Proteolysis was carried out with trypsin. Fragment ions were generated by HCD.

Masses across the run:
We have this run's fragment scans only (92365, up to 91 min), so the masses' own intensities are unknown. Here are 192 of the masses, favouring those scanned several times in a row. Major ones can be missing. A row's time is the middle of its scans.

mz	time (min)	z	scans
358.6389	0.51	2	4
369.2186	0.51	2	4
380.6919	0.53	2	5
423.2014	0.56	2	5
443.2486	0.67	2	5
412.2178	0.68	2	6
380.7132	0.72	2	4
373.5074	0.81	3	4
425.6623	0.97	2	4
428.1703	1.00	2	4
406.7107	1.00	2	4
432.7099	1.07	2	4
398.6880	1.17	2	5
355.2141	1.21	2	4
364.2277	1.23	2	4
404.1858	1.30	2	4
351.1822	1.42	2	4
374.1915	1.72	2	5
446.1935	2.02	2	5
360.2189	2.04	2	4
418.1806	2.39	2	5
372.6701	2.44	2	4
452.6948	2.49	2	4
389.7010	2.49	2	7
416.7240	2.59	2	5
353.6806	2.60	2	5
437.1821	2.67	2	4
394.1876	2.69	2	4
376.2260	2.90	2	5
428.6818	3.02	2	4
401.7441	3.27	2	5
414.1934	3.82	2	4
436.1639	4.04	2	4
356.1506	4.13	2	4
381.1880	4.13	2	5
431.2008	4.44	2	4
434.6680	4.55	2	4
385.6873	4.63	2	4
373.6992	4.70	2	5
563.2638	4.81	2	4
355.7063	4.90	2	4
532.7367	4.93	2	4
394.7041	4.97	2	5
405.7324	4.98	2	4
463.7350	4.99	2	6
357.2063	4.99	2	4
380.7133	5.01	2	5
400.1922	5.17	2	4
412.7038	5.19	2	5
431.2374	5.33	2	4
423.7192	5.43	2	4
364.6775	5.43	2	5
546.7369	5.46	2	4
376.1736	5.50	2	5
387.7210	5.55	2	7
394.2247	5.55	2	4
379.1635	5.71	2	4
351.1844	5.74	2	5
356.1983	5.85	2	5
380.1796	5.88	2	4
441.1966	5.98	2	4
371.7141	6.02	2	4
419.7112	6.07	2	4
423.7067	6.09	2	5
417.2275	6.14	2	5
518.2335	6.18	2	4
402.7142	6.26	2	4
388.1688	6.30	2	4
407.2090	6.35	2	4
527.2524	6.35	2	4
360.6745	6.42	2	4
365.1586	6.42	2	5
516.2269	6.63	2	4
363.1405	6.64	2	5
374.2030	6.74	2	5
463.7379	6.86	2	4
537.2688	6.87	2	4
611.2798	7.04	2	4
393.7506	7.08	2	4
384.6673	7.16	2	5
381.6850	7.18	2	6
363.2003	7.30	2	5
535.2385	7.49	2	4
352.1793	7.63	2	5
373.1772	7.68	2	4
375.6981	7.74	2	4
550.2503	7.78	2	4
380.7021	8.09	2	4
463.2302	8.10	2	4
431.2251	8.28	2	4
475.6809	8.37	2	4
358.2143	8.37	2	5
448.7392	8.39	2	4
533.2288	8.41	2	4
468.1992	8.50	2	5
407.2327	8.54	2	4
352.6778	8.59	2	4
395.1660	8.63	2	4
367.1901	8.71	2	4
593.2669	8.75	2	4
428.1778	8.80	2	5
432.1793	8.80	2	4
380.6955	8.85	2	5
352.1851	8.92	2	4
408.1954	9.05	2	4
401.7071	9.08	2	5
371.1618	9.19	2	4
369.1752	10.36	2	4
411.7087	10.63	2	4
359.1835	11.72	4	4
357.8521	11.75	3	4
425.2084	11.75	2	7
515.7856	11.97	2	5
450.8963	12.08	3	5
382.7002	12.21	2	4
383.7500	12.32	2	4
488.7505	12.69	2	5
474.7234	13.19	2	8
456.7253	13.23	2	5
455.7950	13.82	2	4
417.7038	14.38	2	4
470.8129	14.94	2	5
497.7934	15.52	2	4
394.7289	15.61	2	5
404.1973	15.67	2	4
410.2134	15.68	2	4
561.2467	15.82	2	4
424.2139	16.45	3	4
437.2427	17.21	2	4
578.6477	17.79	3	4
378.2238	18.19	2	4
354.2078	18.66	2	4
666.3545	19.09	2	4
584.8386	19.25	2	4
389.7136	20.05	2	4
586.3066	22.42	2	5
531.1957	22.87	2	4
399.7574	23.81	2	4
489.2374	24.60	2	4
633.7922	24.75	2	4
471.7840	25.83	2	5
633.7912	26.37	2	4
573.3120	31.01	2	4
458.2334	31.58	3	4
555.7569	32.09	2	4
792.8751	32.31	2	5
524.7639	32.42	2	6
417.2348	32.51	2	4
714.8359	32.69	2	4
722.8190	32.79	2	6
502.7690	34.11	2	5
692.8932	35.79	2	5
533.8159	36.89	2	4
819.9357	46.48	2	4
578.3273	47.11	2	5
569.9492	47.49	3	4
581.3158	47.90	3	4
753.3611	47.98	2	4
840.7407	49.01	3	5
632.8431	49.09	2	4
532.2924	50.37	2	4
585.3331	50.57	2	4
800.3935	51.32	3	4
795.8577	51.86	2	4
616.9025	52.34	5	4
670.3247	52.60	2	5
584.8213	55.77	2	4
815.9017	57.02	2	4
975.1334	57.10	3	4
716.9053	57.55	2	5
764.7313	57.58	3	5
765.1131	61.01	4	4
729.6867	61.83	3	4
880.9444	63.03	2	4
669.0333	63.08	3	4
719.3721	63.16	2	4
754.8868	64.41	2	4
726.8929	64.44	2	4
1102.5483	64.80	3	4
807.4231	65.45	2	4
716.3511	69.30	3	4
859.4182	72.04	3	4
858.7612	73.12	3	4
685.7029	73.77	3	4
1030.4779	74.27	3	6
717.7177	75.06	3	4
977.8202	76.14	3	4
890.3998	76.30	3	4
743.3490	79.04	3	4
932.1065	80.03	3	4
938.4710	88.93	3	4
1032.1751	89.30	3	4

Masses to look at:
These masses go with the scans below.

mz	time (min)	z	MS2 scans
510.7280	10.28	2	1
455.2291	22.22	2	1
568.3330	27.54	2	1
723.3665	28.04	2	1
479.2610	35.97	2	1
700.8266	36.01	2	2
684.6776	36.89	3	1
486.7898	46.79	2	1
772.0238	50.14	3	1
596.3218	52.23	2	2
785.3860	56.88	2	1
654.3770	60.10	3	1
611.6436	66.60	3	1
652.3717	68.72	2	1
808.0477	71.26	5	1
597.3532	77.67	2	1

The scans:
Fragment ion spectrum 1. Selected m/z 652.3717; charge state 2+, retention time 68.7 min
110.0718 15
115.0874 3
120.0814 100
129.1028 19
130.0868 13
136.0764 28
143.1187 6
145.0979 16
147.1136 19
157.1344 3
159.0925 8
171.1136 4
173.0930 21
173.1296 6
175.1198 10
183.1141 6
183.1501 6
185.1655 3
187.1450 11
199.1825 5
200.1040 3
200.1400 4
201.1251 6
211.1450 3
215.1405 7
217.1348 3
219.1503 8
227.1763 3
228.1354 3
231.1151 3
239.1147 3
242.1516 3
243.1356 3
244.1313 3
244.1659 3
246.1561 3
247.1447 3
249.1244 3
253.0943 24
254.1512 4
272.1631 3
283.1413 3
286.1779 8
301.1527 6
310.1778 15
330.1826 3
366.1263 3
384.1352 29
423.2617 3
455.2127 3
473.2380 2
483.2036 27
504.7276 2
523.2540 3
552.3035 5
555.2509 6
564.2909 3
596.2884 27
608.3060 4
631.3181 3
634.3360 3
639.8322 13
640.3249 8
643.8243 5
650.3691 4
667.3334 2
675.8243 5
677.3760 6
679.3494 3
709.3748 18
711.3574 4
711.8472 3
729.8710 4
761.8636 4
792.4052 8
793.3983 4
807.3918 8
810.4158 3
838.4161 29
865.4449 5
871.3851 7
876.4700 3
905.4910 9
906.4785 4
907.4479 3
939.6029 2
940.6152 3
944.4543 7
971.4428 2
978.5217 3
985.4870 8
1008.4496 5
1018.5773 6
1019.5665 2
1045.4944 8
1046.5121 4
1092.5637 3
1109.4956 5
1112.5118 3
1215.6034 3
What each peak is: y1 at 175.1198, y4 at 564.2909, y5 at 677.3760, y6 at 792.4052, y7 at 905.4910, y8 at 1018.5773, b2 at 173.0930, b3 at 286.1779, a2 at 145.0979, F immonium at 120.0814
Assignment: TALILDIFNQR
P(correct): 99%

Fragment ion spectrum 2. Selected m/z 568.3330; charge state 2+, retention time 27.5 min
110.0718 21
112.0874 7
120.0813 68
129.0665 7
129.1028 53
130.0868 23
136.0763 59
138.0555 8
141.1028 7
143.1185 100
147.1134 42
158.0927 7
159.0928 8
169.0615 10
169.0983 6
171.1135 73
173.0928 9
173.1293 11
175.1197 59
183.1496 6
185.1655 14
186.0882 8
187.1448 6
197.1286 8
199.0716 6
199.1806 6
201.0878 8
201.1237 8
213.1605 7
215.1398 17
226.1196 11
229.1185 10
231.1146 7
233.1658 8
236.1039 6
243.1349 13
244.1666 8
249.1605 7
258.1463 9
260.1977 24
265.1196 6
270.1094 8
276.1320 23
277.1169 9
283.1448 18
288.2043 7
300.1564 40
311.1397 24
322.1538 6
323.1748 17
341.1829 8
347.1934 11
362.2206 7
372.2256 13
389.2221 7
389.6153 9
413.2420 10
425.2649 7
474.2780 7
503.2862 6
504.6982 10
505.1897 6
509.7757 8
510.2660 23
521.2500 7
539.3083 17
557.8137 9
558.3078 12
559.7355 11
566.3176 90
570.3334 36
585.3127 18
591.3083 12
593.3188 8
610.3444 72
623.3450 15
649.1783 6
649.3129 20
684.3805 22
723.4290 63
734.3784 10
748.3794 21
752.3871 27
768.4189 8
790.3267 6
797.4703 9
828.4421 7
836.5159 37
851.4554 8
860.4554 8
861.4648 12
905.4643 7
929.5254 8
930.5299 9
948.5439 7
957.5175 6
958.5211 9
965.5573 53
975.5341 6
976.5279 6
What each peak is: y1 at 175.1197, y2 at 288.2043, y3 at 425.2649, y4 at 539.3083, y5 at 610.3444, y6 at 723.4290, y6²⁺ at 362.2206, y7 at 836.5159, y8 at 965.5573, b2 at 171.1135, b3 at 300.1564, b4 at 413.2420, y1-NH3 at 158.0927, y5-NH3 at 593.3188, y8-H2O²⁺ at 474.2780, a2 at 143.1185, H immonium at 110.0718, R-NH3 immonium at 112.0874
Assignment: AVELIANHLR
P(correct): 99%

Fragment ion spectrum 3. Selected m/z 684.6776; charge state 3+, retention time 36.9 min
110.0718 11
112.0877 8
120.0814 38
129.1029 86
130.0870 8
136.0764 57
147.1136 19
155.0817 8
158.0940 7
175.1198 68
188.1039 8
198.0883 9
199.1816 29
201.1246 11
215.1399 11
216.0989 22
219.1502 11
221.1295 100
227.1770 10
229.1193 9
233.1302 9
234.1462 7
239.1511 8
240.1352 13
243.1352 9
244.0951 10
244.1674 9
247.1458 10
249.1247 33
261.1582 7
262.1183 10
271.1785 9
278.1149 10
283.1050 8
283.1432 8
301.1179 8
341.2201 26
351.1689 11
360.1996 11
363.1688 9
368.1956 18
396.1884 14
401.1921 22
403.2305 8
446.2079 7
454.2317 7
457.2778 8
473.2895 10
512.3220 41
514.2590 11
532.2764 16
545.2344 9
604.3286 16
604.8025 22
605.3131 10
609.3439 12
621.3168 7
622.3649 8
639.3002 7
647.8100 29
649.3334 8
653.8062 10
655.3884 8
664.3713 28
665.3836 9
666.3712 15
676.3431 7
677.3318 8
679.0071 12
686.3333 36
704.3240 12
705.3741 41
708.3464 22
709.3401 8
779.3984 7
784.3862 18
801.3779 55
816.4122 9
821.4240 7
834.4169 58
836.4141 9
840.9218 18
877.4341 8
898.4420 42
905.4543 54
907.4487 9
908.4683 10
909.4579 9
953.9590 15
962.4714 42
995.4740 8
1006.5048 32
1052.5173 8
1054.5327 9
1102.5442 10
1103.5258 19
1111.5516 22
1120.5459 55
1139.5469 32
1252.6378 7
What each peak is: no ion series assigned
Assignment: unknown

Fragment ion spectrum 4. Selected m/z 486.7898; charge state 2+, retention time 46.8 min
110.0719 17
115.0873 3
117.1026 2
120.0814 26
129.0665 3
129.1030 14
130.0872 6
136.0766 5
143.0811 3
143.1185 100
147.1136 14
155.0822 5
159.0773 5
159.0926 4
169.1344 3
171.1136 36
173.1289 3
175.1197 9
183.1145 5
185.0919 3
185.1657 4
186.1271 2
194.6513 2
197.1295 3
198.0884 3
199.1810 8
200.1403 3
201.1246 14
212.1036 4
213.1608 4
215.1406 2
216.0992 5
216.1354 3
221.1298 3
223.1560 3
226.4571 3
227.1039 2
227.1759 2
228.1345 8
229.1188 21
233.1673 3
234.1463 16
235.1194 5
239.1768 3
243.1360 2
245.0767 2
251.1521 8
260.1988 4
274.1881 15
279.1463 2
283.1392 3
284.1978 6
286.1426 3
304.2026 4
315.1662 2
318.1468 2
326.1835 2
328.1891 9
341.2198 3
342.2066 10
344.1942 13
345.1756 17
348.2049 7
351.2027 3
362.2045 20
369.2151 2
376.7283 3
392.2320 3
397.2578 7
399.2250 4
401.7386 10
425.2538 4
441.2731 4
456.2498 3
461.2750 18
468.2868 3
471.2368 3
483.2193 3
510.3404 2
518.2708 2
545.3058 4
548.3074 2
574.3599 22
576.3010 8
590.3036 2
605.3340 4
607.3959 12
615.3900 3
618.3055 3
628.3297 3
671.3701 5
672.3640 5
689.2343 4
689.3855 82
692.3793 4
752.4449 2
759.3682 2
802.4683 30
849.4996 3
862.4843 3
What each peak is: y1 at 147.1136, y2 at 234.1463, y3 at 362.2045, y4 at 461.2750, y5 at 574.3599, y6 at 689.3855, y7 at 802.4683, y7²⁺ at 401.7386, b2 at 171.1136, b3 at 284.1978, b4 at 399.2250, y1-H2O at 129.1030, y1-NH3 at 130.0872, y2-H2O at 216.1354, y3-H2O at 344.1942, y3-NH3 at 345.1756, y6-H2O at 671.3701, y6-NH3 at 672.3640, a2 at 143.1185, int LV-CO at 185.1657, int QS-H2O at 198.0884, int LI-CO at 199.1810, int VQ-CO at 200.1403, int ID-CO at 201.1246, int LV at 213.1608, int QS at 216.0992, int LI at 227.1759, int VQ at 228.1345, int ID at 229.1188, int VQS at 315.1662, int DLV at 328.1891, int LVQ at 341.2198, int LID at 342.2066, int IDLV at 441.2731, int DLVQ at 456.2498
Assignment: GLIDLVQSK
P(correct): 99%

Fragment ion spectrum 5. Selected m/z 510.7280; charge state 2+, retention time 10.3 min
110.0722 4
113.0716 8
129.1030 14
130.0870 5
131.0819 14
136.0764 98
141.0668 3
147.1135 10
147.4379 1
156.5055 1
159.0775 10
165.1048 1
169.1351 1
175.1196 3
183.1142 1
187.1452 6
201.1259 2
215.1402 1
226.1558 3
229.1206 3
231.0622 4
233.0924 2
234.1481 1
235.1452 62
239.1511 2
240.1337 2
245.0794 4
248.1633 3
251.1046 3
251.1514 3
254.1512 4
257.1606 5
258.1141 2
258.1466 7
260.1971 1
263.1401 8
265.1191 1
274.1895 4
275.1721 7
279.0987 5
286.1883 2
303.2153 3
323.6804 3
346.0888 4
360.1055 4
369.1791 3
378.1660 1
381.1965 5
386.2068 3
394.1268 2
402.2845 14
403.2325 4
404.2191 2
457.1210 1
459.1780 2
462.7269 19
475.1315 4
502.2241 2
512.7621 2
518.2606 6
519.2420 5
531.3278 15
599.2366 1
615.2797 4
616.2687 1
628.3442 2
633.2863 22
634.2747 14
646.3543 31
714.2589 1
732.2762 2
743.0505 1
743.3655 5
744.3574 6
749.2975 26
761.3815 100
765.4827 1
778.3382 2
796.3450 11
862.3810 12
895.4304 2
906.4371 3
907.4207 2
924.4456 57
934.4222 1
What each peak is: y1 at 147.1135, y2 at 275.1721, y3 at 404.2191, y4 at 519.2420, y5 at 634.2747, y6 at 749.2975, y7 at 862.3810, b2 at 159.0775, b5 at 502.2241, y1-H2O at 129.1030, y1-NH3 at 130.0870, y2-H2O at 257.1606, y2-NH3 at 258.1466, y3-H2O at 386.2068, y5-H2O at 616.2687, y6-NH3 at 732.2762, b2-H2O at 141.0668, b3-H2O at 254.1512, b4-H2O at 369.1791, b6-H2O at 599.2366, a2 at 131.0819
Assignment: GTLDDDEQK
P(correct): 99%

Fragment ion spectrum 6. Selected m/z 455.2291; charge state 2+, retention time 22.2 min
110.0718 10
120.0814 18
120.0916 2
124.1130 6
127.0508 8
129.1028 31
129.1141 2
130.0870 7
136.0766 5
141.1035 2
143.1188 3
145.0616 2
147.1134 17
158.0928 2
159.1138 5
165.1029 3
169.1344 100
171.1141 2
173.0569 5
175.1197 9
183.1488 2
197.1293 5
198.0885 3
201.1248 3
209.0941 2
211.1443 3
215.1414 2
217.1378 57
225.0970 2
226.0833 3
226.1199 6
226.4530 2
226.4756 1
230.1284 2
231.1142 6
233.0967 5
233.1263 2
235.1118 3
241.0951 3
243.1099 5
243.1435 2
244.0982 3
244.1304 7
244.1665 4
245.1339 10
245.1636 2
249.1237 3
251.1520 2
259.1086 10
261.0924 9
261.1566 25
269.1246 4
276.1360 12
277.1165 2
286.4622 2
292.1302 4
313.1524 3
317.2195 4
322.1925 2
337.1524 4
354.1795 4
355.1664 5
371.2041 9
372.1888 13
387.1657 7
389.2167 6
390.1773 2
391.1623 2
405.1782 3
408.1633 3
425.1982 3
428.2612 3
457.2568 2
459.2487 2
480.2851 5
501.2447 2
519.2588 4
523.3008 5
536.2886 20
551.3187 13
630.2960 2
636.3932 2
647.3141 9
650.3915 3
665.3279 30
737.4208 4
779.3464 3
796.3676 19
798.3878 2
What each peak is: y1 at 147.1134, y2 at 261.1566, y3 at 389.2167, y4 at 536.2886, y5 at 665.3279, y6 at 796.3676, b2 at 245.1339, y1-H2O at 129.1028, y1-NH3 at 130.0870, y2-NH3 at 244.1304, y3-H2O at 371.2041, y3-NH3 at 372.1888, y4-NH3 at 519.2588, y5-H2O at 647.3141, y6-NH3 at 779.3464, y6-NH3²⁺ at 390.1773, a2 at 217.1378, int EFQ-H2O at 387.1657, int EFQ at 405.1782, int MEF at 408.1633, F immonium at 120.0814
Assignment: LMEFQNK
P(correct): 99%

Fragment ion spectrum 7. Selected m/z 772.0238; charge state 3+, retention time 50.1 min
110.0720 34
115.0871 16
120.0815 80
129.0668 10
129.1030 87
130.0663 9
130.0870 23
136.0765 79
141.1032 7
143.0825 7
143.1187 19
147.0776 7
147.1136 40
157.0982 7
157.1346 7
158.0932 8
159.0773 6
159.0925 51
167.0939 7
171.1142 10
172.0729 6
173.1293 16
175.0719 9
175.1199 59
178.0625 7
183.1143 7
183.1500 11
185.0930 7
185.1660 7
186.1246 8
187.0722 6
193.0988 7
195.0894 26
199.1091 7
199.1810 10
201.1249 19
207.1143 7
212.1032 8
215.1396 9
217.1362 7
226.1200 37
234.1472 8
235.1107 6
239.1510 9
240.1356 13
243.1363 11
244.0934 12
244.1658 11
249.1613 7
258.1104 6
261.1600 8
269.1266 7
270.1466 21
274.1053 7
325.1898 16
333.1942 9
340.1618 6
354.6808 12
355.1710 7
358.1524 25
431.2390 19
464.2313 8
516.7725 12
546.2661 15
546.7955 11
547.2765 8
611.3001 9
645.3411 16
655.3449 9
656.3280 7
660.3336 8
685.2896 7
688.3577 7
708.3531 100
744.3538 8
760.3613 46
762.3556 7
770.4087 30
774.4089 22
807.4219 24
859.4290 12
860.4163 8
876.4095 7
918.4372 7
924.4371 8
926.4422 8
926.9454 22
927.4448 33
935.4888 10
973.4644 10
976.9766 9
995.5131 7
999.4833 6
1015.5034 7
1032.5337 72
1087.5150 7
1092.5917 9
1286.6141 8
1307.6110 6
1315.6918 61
What each peak is: y1 at 175.1199, y4 at 431.2390, y5 at 546.2661, y6 at 645.3411, y7 at 760.3613, y8 at 859.4290, y9 at 973.4644, y10 at 1087.5150, y12 at 1307.6110, b2 at 129.0668, b4-H2O at 269.1266, b5-H2O at 340.1618, a3 at 158.0932, int DAA at 258.1104, F immonium at 120.0815, Y immonium at 136.0765
Assignment: AGGTAFSNMAVGYNNVDVDAANR
P(correct): 90%

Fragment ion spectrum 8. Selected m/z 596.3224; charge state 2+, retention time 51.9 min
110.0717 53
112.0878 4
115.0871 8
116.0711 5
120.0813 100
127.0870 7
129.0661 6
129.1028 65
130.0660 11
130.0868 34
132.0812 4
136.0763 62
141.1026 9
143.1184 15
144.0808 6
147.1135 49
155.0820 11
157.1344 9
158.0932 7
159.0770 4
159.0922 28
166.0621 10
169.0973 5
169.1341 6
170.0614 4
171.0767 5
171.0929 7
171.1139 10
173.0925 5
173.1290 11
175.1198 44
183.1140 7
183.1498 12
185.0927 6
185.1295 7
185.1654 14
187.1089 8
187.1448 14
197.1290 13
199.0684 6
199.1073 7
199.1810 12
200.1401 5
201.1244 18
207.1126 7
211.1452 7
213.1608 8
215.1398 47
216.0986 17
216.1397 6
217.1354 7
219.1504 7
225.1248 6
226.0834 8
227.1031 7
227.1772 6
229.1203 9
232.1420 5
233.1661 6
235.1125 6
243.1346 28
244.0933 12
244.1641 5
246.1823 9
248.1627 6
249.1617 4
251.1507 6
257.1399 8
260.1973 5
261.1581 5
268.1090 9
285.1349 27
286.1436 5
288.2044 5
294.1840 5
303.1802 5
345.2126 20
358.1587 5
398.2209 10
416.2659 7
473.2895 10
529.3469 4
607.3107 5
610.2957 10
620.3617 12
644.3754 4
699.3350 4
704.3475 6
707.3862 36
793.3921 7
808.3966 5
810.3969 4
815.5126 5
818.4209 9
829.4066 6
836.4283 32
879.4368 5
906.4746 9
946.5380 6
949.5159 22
What each peak is: y1 at 175.1198, y2 at 288.2044, y3 at 416.2659, y4 at 473.2895, y5 at 620.3617, y6 at 707.3862, y7 at 836.4283, y8 at 949.5159, b2 at 243.1346, y1-NH3 at 158.0932, y7-H2O at 818.4209, b2-H2O at 225.1248, a2 at 215.1398, R-NH3 immonium at 112.0878, F immonium at 120.0813
Assignment: ELLESFGQLR
P(correct): 99%

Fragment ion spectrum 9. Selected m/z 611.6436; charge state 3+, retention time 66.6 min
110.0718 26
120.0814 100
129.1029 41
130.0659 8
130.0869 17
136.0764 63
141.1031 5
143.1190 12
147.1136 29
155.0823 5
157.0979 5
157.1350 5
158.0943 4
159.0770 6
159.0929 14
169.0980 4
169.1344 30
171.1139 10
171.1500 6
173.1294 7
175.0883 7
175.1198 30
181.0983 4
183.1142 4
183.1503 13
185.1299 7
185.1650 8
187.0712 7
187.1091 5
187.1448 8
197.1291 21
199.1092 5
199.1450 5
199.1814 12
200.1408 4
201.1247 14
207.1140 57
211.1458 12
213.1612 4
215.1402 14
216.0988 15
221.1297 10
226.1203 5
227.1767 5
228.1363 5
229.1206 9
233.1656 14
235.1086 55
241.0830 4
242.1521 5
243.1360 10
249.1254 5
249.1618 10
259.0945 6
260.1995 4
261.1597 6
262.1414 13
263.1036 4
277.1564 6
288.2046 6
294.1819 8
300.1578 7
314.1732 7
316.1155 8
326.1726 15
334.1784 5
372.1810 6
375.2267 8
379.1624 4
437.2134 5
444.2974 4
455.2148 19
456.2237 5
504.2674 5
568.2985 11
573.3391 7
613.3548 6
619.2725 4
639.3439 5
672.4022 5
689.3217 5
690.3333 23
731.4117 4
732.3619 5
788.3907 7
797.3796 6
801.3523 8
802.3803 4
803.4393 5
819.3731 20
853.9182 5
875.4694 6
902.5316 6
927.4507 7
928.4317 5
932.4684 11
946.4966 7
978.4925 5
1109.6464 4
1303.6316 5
What each peak is: y1 at 147.1136, y2 at 262.1414, y3 at 375.2267, y4 at 504.2674, y6 at 690.3333, y7 at 819.3731, y8 at 932.4684, y11 at 1303.6316, b2 at 235.1086, b3 at 334.1784, b7 at 788.3907, y1-H2O at 129.1029, y1-NH3 at 130.0869, a2 at 207.1140, int LEG at 300.1578, int EGE at 316.1155, int PVE at 326.1726, int EEL at 372.1810, int PVEE at 455.2148, int PVEEL at 568.2985, Y immonium at 136.0764
Assignment: AYVPVEELLEGEEIDK
P(correct): 99%

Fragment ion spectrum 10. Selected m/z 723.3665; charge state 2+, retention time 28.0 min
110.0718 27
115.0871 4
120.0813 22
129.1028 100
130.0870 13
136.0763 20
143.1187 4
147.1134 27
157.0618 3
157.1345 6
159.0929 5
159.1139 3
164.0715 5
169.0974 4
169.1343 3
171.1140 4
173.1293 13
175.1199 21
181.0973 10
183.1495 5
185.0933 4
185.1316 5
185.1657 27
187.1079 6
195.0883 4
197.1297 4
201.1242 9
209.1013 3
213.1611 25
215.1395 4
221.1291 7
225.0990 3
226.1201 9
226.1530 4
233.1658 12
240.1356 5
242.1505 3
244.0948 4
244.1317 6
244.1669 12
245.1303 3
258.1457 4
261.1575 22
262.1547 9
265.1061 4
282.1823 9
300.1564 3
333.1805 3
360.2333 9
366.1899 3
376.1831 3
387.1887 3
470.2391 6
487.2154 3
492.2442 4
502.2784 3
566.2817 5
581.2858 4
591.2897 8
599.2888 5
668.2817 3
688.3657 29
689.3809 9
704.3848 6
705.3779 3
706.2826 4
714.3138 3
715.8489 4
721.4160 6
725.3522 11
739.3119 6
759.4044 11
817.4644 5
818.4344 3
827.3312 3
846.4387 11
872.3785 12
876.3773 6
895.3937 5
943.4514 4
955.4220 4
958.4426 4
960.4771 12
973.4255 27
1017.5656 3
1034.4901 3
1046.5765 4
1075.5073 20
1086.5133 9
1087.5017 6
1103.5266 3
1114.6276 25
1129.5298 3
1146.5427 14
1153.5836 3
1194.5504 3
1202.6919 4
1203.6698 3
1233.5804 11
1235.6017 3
What each peak is: y1 at 147.1134, y3 at 333.1805, y4 at 470.2391, y5 at 599.2888, y6 at 714.3138, y8 at 872.3785, y9 at 973.4255, y9²⁺ at 487.2154, y10 at 1086.5133, y11 at 1233.5804, b2 at 213.1611, b3 at 360.2333, y1-H2O at 129.1028, y1-NH3 at 130.0870, y2-H2O at 258.1457, y9-H2O at 955.4220, a2 at 185.1657, H immonium at 110.0718, F immonium at 120.0813
Assignment: VIFITGTDEHGEK
P(correct): 99%

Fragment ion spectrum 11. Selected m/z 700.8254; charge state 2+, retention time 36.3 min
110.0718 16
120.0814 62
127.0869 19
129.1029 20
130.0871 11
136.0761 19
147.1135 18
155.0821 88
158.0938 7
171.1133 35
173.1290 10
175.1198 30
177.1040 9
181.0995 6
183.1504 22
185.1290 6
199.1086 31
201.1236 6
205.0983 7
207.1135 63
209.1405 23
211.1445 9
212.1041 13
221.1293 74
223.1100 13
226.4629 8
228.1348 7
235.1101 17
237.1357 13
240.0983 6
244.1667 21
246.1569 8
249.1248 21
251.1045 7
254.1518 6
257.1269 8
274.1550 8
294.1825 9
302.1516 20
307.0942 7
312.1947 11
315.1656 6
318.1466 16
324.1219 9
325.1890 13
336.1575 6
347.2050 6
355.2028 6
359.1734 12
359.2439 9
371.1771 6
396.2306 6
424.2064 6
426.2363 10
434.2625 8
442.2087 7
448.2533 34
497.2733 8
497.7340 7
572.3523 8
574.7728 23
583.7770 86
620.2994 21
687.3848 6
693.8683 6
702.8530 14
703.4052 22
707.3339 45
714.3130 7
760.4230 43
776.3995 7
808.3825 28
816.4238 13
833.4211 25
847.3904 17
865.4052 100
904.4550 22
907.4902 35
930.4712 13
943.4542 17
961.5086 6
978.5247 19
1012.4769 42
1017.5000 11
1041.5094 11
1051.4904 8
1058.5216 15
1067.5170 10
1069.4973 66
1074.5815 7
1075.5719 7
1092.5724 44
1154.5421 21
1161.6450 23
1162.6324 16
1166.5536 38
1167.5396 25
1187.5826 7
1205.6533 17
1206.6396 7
What each peak is: y1 at 175.1198, y2 at 246.1569, y3 at 347.2050, y4 at 448.2533, y6 at 620.2994, y7 at 707.3339, y8 at 808.3825, y9 at 865.4052, y10 at 1012.4769, y11 at 1069.4973, y12 at 1166.5536, y12²⁺ at 583.7770, b2 at 235.1101, y1-NH3 at 158.0938, y9-H2O at 847.3904, y10-H2O²⁺ at 497.7340, y11-H2O at 1051.4904, y12-H2O²⁺ at 574.7728, b4-H2O at 371.1771, a2 at 207.1135, int FPG at 302.1516, int PGFG at 359.1734, F immonium at 120.0814
Assignment: SFPGFGTSGDTTAR
P(correct): 98%

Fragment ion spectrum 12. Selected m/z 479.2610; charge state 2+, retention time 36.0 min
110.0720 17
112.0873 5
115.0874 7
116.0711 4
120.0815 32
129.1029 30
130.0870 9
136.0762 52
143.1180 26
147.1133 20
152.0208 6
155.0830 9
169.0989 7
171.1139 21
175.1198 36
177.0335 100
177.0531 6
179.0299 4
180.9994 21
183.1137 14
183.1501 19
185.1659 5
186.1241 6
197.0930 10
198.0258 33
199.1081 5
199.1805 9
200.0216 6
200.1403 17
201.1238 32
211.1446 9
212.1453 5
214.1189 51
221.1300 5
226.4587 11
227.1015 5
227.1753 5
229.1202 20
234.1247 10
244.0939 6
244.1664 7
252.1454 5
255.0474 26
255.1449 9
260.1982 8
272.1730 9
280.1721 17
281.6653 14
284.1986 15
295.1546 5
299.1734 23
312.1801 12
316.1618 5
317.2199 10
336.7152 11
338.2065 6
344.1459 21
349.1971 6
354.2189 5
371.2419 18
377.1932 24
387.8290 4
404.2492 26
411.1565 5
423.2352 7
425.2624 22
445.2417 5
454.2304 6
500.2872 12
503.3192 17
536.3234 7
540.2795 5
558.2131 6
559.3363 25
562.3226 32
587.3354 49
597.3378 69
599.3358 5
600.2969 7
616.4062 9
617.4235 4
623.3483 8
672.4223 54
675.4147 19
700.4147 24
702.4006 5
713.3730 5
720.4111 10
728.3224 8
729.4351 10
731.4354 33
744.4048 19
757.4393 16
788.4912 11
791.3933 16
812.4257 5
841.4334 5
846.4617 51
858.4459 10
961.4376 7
What each peak is: y1 at 175.1198, y2 at 272.1730, y3 at 371.2419, y4 at 500.2872, y5 at 597.3378, y5²⁺ at 299.1734, y6 at 744.4048, y7 at 858.4459, b2 at 214.1189, y2-NH3 at 255.1449, y3-NH3 at 354.2189, y7-NH3 at 841.4334, b2-NH3 at 197.0930, a2 at 186.1241, R-NH3 immonium at 112.0873, F immonium at 120.0815
Assignment: VNFPEVPR
P(correct): 99%

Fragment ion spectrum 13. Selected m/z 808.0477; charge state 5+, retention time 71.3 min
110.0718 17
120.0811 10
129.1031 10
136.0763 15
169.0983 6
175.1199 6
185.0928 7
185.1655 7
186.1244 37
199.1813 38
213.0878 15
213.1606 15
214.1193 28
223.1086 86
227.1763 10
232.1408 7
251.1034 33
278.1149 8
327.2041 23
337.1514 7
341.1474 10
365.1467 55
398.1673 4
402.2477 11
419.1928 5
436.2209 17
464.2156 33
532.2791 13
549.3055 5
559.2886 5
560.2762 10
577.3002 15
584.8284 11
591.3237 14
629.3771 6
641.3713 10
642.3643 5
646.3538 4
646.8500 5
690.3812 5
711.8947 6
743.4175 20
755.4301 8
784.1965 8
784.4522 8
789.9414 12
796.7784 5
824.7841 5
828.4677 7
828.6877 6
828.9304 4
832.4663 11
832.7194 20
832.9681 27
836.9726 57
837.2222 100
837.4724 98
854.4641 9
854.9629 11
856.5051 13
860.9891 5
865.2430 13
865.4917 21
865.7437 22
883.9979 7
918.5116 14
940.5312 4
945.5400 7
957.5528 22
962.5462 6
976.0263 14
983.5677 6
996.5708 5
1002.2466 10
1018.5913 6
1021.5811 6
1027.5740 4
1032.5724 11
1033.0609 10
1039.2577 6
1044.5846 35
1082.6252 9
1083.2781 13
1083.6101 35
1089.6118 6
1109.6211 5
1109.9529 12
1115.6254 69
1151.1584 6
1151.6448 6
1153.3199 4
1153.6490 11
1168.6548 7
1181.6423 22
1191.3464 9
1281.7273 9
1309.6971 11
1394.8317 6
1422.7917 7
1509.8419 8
What each peak is: y1 at 175.1199, y2 at 232.1408, y4 at 402.2477, y6 at 629.3771, y7 at 743.4175, y8 at 856.5051, y9 at 957.5528, y10 at 1044.5846, y11 at 1181.6423, y11²⁺ at 591.3237, y12 at 1309.6971, y13 at 1422.7917, y13²⁺ at 711.8947, y15²⁺ at 789.9414, y16²⁺ at 854.4641, y17²⁺ at 918.5116, y18²⁺ at 976.0263, y19²⁺ at 1032.5724, y26³⁺ at 945.5400, y28³⁺ at 1002.2466, y30³⁺ at 1083.2781, y31³⁺ at 1115.6254, y32³⁺ at 1153.3199, b2 at 251.1034, b3 at 365.1467, b4 at 464.2156, b5 at 577.3002, b6 at 690.3812, y9-NH3 at 940.5312, y12-H2O²⁺ at 646.3538, y21-H2O²⁺ at 1153.6490, b5-H2O at 559.2886, b5-NH3 at 560.2762, a2 at 223.1086, a3 at 337.1514, a4 at 436.2209, a5 at 549.3055, int PD-CO at 185.0928, int VL-CO at 185.1655, int NV-CO at 186.1244, int LI-CO at 199.1813, int PD at 213.0878, int VL at 213.1606, int NV at 214.1193, int LI at 227.1763, int YN at 278.1149, int NVL at 327.2041, int PDQ at 341.1474, int PDQG at 398.1673, H immonium at 110.0718, F immonium at 120.0811, Y immonium at 136.0763, y12-H2O²⁺ 13C at 646.8500, y16²⁺ 13C at 854.9629, y30³⁺ 13C at 1083.6101
Assignment: SYNVLIPDQGIALRGLFIIDKEGVIQHSTINNLGIGR with an M+2 precursor
P(correct): 60%
Not ruled out: SYNVLIPDQ[+0.9840]GIALRGLFIIDKEGVIQHSTINNLGIGR with an M+1 precursor (prob. 35%)
Either deamidation, or the instrument picked a heavier isotope.

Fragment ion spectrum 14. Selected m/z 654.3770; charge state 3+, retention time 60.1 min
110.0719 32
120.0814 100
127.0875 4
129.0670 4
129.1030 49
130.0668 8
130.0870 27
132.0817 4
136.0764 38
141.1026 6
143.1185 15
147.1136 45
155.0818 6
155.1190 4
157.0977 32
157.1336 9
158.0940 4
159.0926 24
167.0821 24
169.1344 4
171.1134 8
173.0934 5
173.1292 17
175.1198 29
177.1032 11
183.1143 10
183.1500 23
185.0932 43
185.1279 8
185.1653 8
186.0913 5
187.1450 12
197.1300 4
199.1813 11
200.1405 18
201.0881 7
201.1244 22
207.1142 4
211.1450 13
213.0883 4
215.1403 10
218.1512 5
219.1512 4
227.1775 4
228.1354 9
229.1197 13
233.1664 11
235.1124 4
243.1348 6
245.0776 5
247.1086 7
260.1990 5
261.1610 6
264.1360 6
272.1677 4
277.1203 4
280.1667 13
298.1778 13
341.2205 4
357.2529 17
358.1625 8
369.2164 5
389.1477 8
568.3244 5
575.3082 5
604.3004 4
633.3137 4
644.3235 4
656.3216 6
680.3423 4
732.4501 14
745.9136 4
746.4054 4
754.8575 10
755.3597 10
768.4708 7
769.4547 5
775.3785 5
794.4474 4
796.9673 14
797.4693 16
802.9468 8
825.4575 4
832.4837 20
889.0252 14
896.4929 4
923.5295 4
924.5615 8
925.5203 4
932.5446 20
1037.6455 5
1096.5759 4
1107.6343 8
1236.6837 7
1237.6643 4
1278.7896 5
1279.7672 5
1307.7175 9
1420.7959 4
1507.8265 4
What each peak is: y1 at 147.1136, y2 at 260.1990, y3 at 357.2529, y7 at 768.4708, y8 at 924.5615, y9 at 1037.6455, y11 at 1278.7896, y13²⁺ at 732.4501, y14²⁺ at 796.9673, y15²⁺ at 832.4837, y16²⁺ at 889.0252, y17²⁺ at 932.5446, b2 at 185.0932, b3 at 298.1778, b4 at 369.2164, b14²⁺ at 745.9136, b15²⁺ at 802.9468, y1-H2O at 129.1030, y1-NH3 at 130.0870, y17-H2O²⁺ at 923.5295, b2-H2O at 167.0821, b3-H2O at 280.1667, a2 at 157.0977, a4 at 341.2205, y14²⁺ 13C at 797.4693
Assignment: PSLAEGQQIIRPLSNPIK
P(correct): 99%

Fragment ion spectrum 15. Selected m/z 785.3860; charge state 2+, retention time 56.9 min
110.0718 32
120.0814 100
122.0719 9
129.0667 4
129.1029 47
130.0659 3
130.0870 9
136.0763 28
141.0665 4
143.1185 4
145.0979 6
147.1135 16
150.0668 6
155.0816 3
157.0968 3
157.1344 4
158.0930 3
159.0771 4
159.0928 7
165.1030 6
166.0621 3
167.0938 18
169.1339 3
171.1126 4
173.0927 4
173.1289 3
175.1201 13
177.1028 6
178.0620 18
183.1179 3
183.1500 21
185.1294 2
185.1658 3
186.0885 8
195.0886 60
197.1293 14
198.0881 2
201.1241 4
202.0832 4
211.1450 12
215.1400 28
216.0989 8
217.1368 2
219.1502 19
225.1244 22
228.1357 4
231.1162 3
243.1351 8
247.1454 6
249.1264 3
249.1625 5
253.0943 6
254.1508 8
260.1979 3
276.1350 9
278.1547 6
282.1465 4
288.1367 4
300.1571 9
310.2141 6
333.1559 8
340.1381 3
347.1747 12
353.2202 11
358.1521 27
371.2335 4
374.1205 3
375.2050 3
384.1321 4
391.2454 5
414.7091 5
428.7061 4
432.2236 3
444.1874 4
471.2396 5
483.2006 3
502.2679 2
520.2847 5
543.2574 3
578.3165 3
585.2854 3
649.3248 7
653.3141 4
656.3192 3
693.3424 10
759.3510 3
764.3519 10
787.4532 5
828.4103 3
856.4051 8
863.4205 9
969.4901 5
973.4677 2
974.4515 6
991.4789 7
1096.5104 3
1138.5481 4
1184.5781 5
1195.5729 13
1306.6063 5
What each peak is: y1 at 147.1135, y2 at 278.1547, y4 at 520.2847, y5 at 649.3248, y6 at 764.3519, y7 at 863.4205, y8 at 991.4789, y9 at 1138.5481, y10 at 1195.5729, b2 at 247.1454, b3 at 375.2050, b4 at 432.2236, y1-H2O at 129.1029, y1-NH3 at 130.0870, y4-H2O at 502.2679, y8-H2O at 973.4677, y8-NH3 at 974.4515, y11-NH3 at 1306.6063, y11-H2O²⁺ at 653.3141, a2 at 219.1502, int FQG at 333.1559, int DEE at 374.1205, F immonium at 120.0814
Assignment: VFQGFQVDEELMK
P(correct): 99%

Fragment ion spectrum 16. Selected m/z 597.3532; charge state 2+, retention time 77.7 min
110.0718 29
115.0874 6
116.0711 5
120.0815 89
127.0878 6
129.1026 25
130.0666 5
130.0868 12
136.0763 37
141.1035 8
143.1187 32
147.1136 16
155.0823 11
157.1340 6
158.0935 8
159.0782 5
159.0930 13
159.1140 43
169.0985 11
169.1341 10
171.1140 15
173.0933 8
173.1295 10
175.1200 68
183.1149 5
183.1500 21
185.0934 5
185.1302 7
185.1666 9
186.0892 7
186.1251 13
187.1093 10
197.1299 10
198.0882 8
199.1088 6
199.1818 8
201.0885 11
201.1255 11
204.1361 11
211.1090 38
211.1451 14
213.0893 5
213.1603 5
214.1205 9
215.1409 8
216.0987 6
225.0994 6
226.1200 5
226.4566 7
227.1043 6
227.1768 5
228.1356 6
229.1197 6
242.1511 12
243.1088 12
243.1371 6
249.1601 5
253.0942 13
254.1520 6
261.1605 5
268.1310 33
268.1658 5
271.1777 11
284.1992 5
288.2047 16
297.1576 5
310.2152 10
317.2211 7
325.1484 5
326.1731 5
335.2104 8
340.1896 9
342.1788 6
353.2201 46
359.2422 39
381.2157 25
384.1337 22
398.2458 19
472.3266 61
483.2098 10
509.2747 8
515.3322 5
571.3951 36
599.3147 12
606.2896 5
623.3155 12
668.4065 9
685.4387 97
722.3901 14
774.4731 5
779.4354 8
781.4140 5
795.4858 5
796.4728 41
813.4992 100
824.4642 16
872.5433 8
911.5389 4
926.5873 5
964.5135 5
What each peak is: y1 at 175.1200, y2 at 288.2047, y3 at 359.2422, y4 at 472.3266, y5 at 571.3951, y6 at 685.4387, y7 at 813.4992, y8 at 926.5873, b2 at 211.1090, b3 at 268.1310, b4 at 381.2157, b5 at 509.2747, b6 at 623.3155, b7 at 722.3901, y1-NH3 at 158.0935, y2-NH3 at 271.1777, y6-NH3 at 668.4065, y7-NH3 at 796.4728, b6-NH3 at 606.2896, a2 at 183.1149, a4 at 353.2201, int GI-CO at 143.1187, int LA-CO at 157.1340, int GI at 171.1140, int LA at 185.1302, int VL-CO at 185.1666, int NV-CO at 186.1251, int VL at 213.1603, int NV at 214.1205, int IQ at 242.1511, int QN at 243.1088, int VLA at 284.1992, int QNV at 342.1788
Assignment: IN[-17.0265]GIQNVLALR
P(correct): 70%

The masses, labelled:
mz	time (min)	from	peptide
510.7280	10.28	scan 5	GTLDDDEQK
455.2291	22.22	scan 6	LMEFQNK
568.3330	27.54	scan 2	AVELIANHLR
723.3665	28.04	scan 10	VIFITGTDEHGEK
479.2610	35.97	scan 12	VNFPEVPR
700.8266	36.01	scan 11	SFPGFGTSGDTTAR
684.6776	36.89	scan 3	unknown
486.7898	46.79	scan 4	GLIDLVQSK
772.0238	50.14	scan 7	AGGTAFSNMAVGYNNVDVDAANR
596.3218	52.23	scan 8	ELLESFGQLR
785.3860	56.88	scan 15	VFQGFQVDEELMK
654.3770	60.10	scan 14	PSLAEGQQIIRPLSNPIK
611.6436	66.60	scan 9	AYVPVEELLEGEEIDK
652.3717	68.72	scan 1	TALILDIFNQR
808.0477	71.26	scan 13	SYNVLIPDQGIALRGLFIIDKEGVIQHSTINNLGIGR with an M+2 precursor (uncertain)
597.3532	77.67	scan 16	IN[-17.0265]GIQNVLALR (uncertain)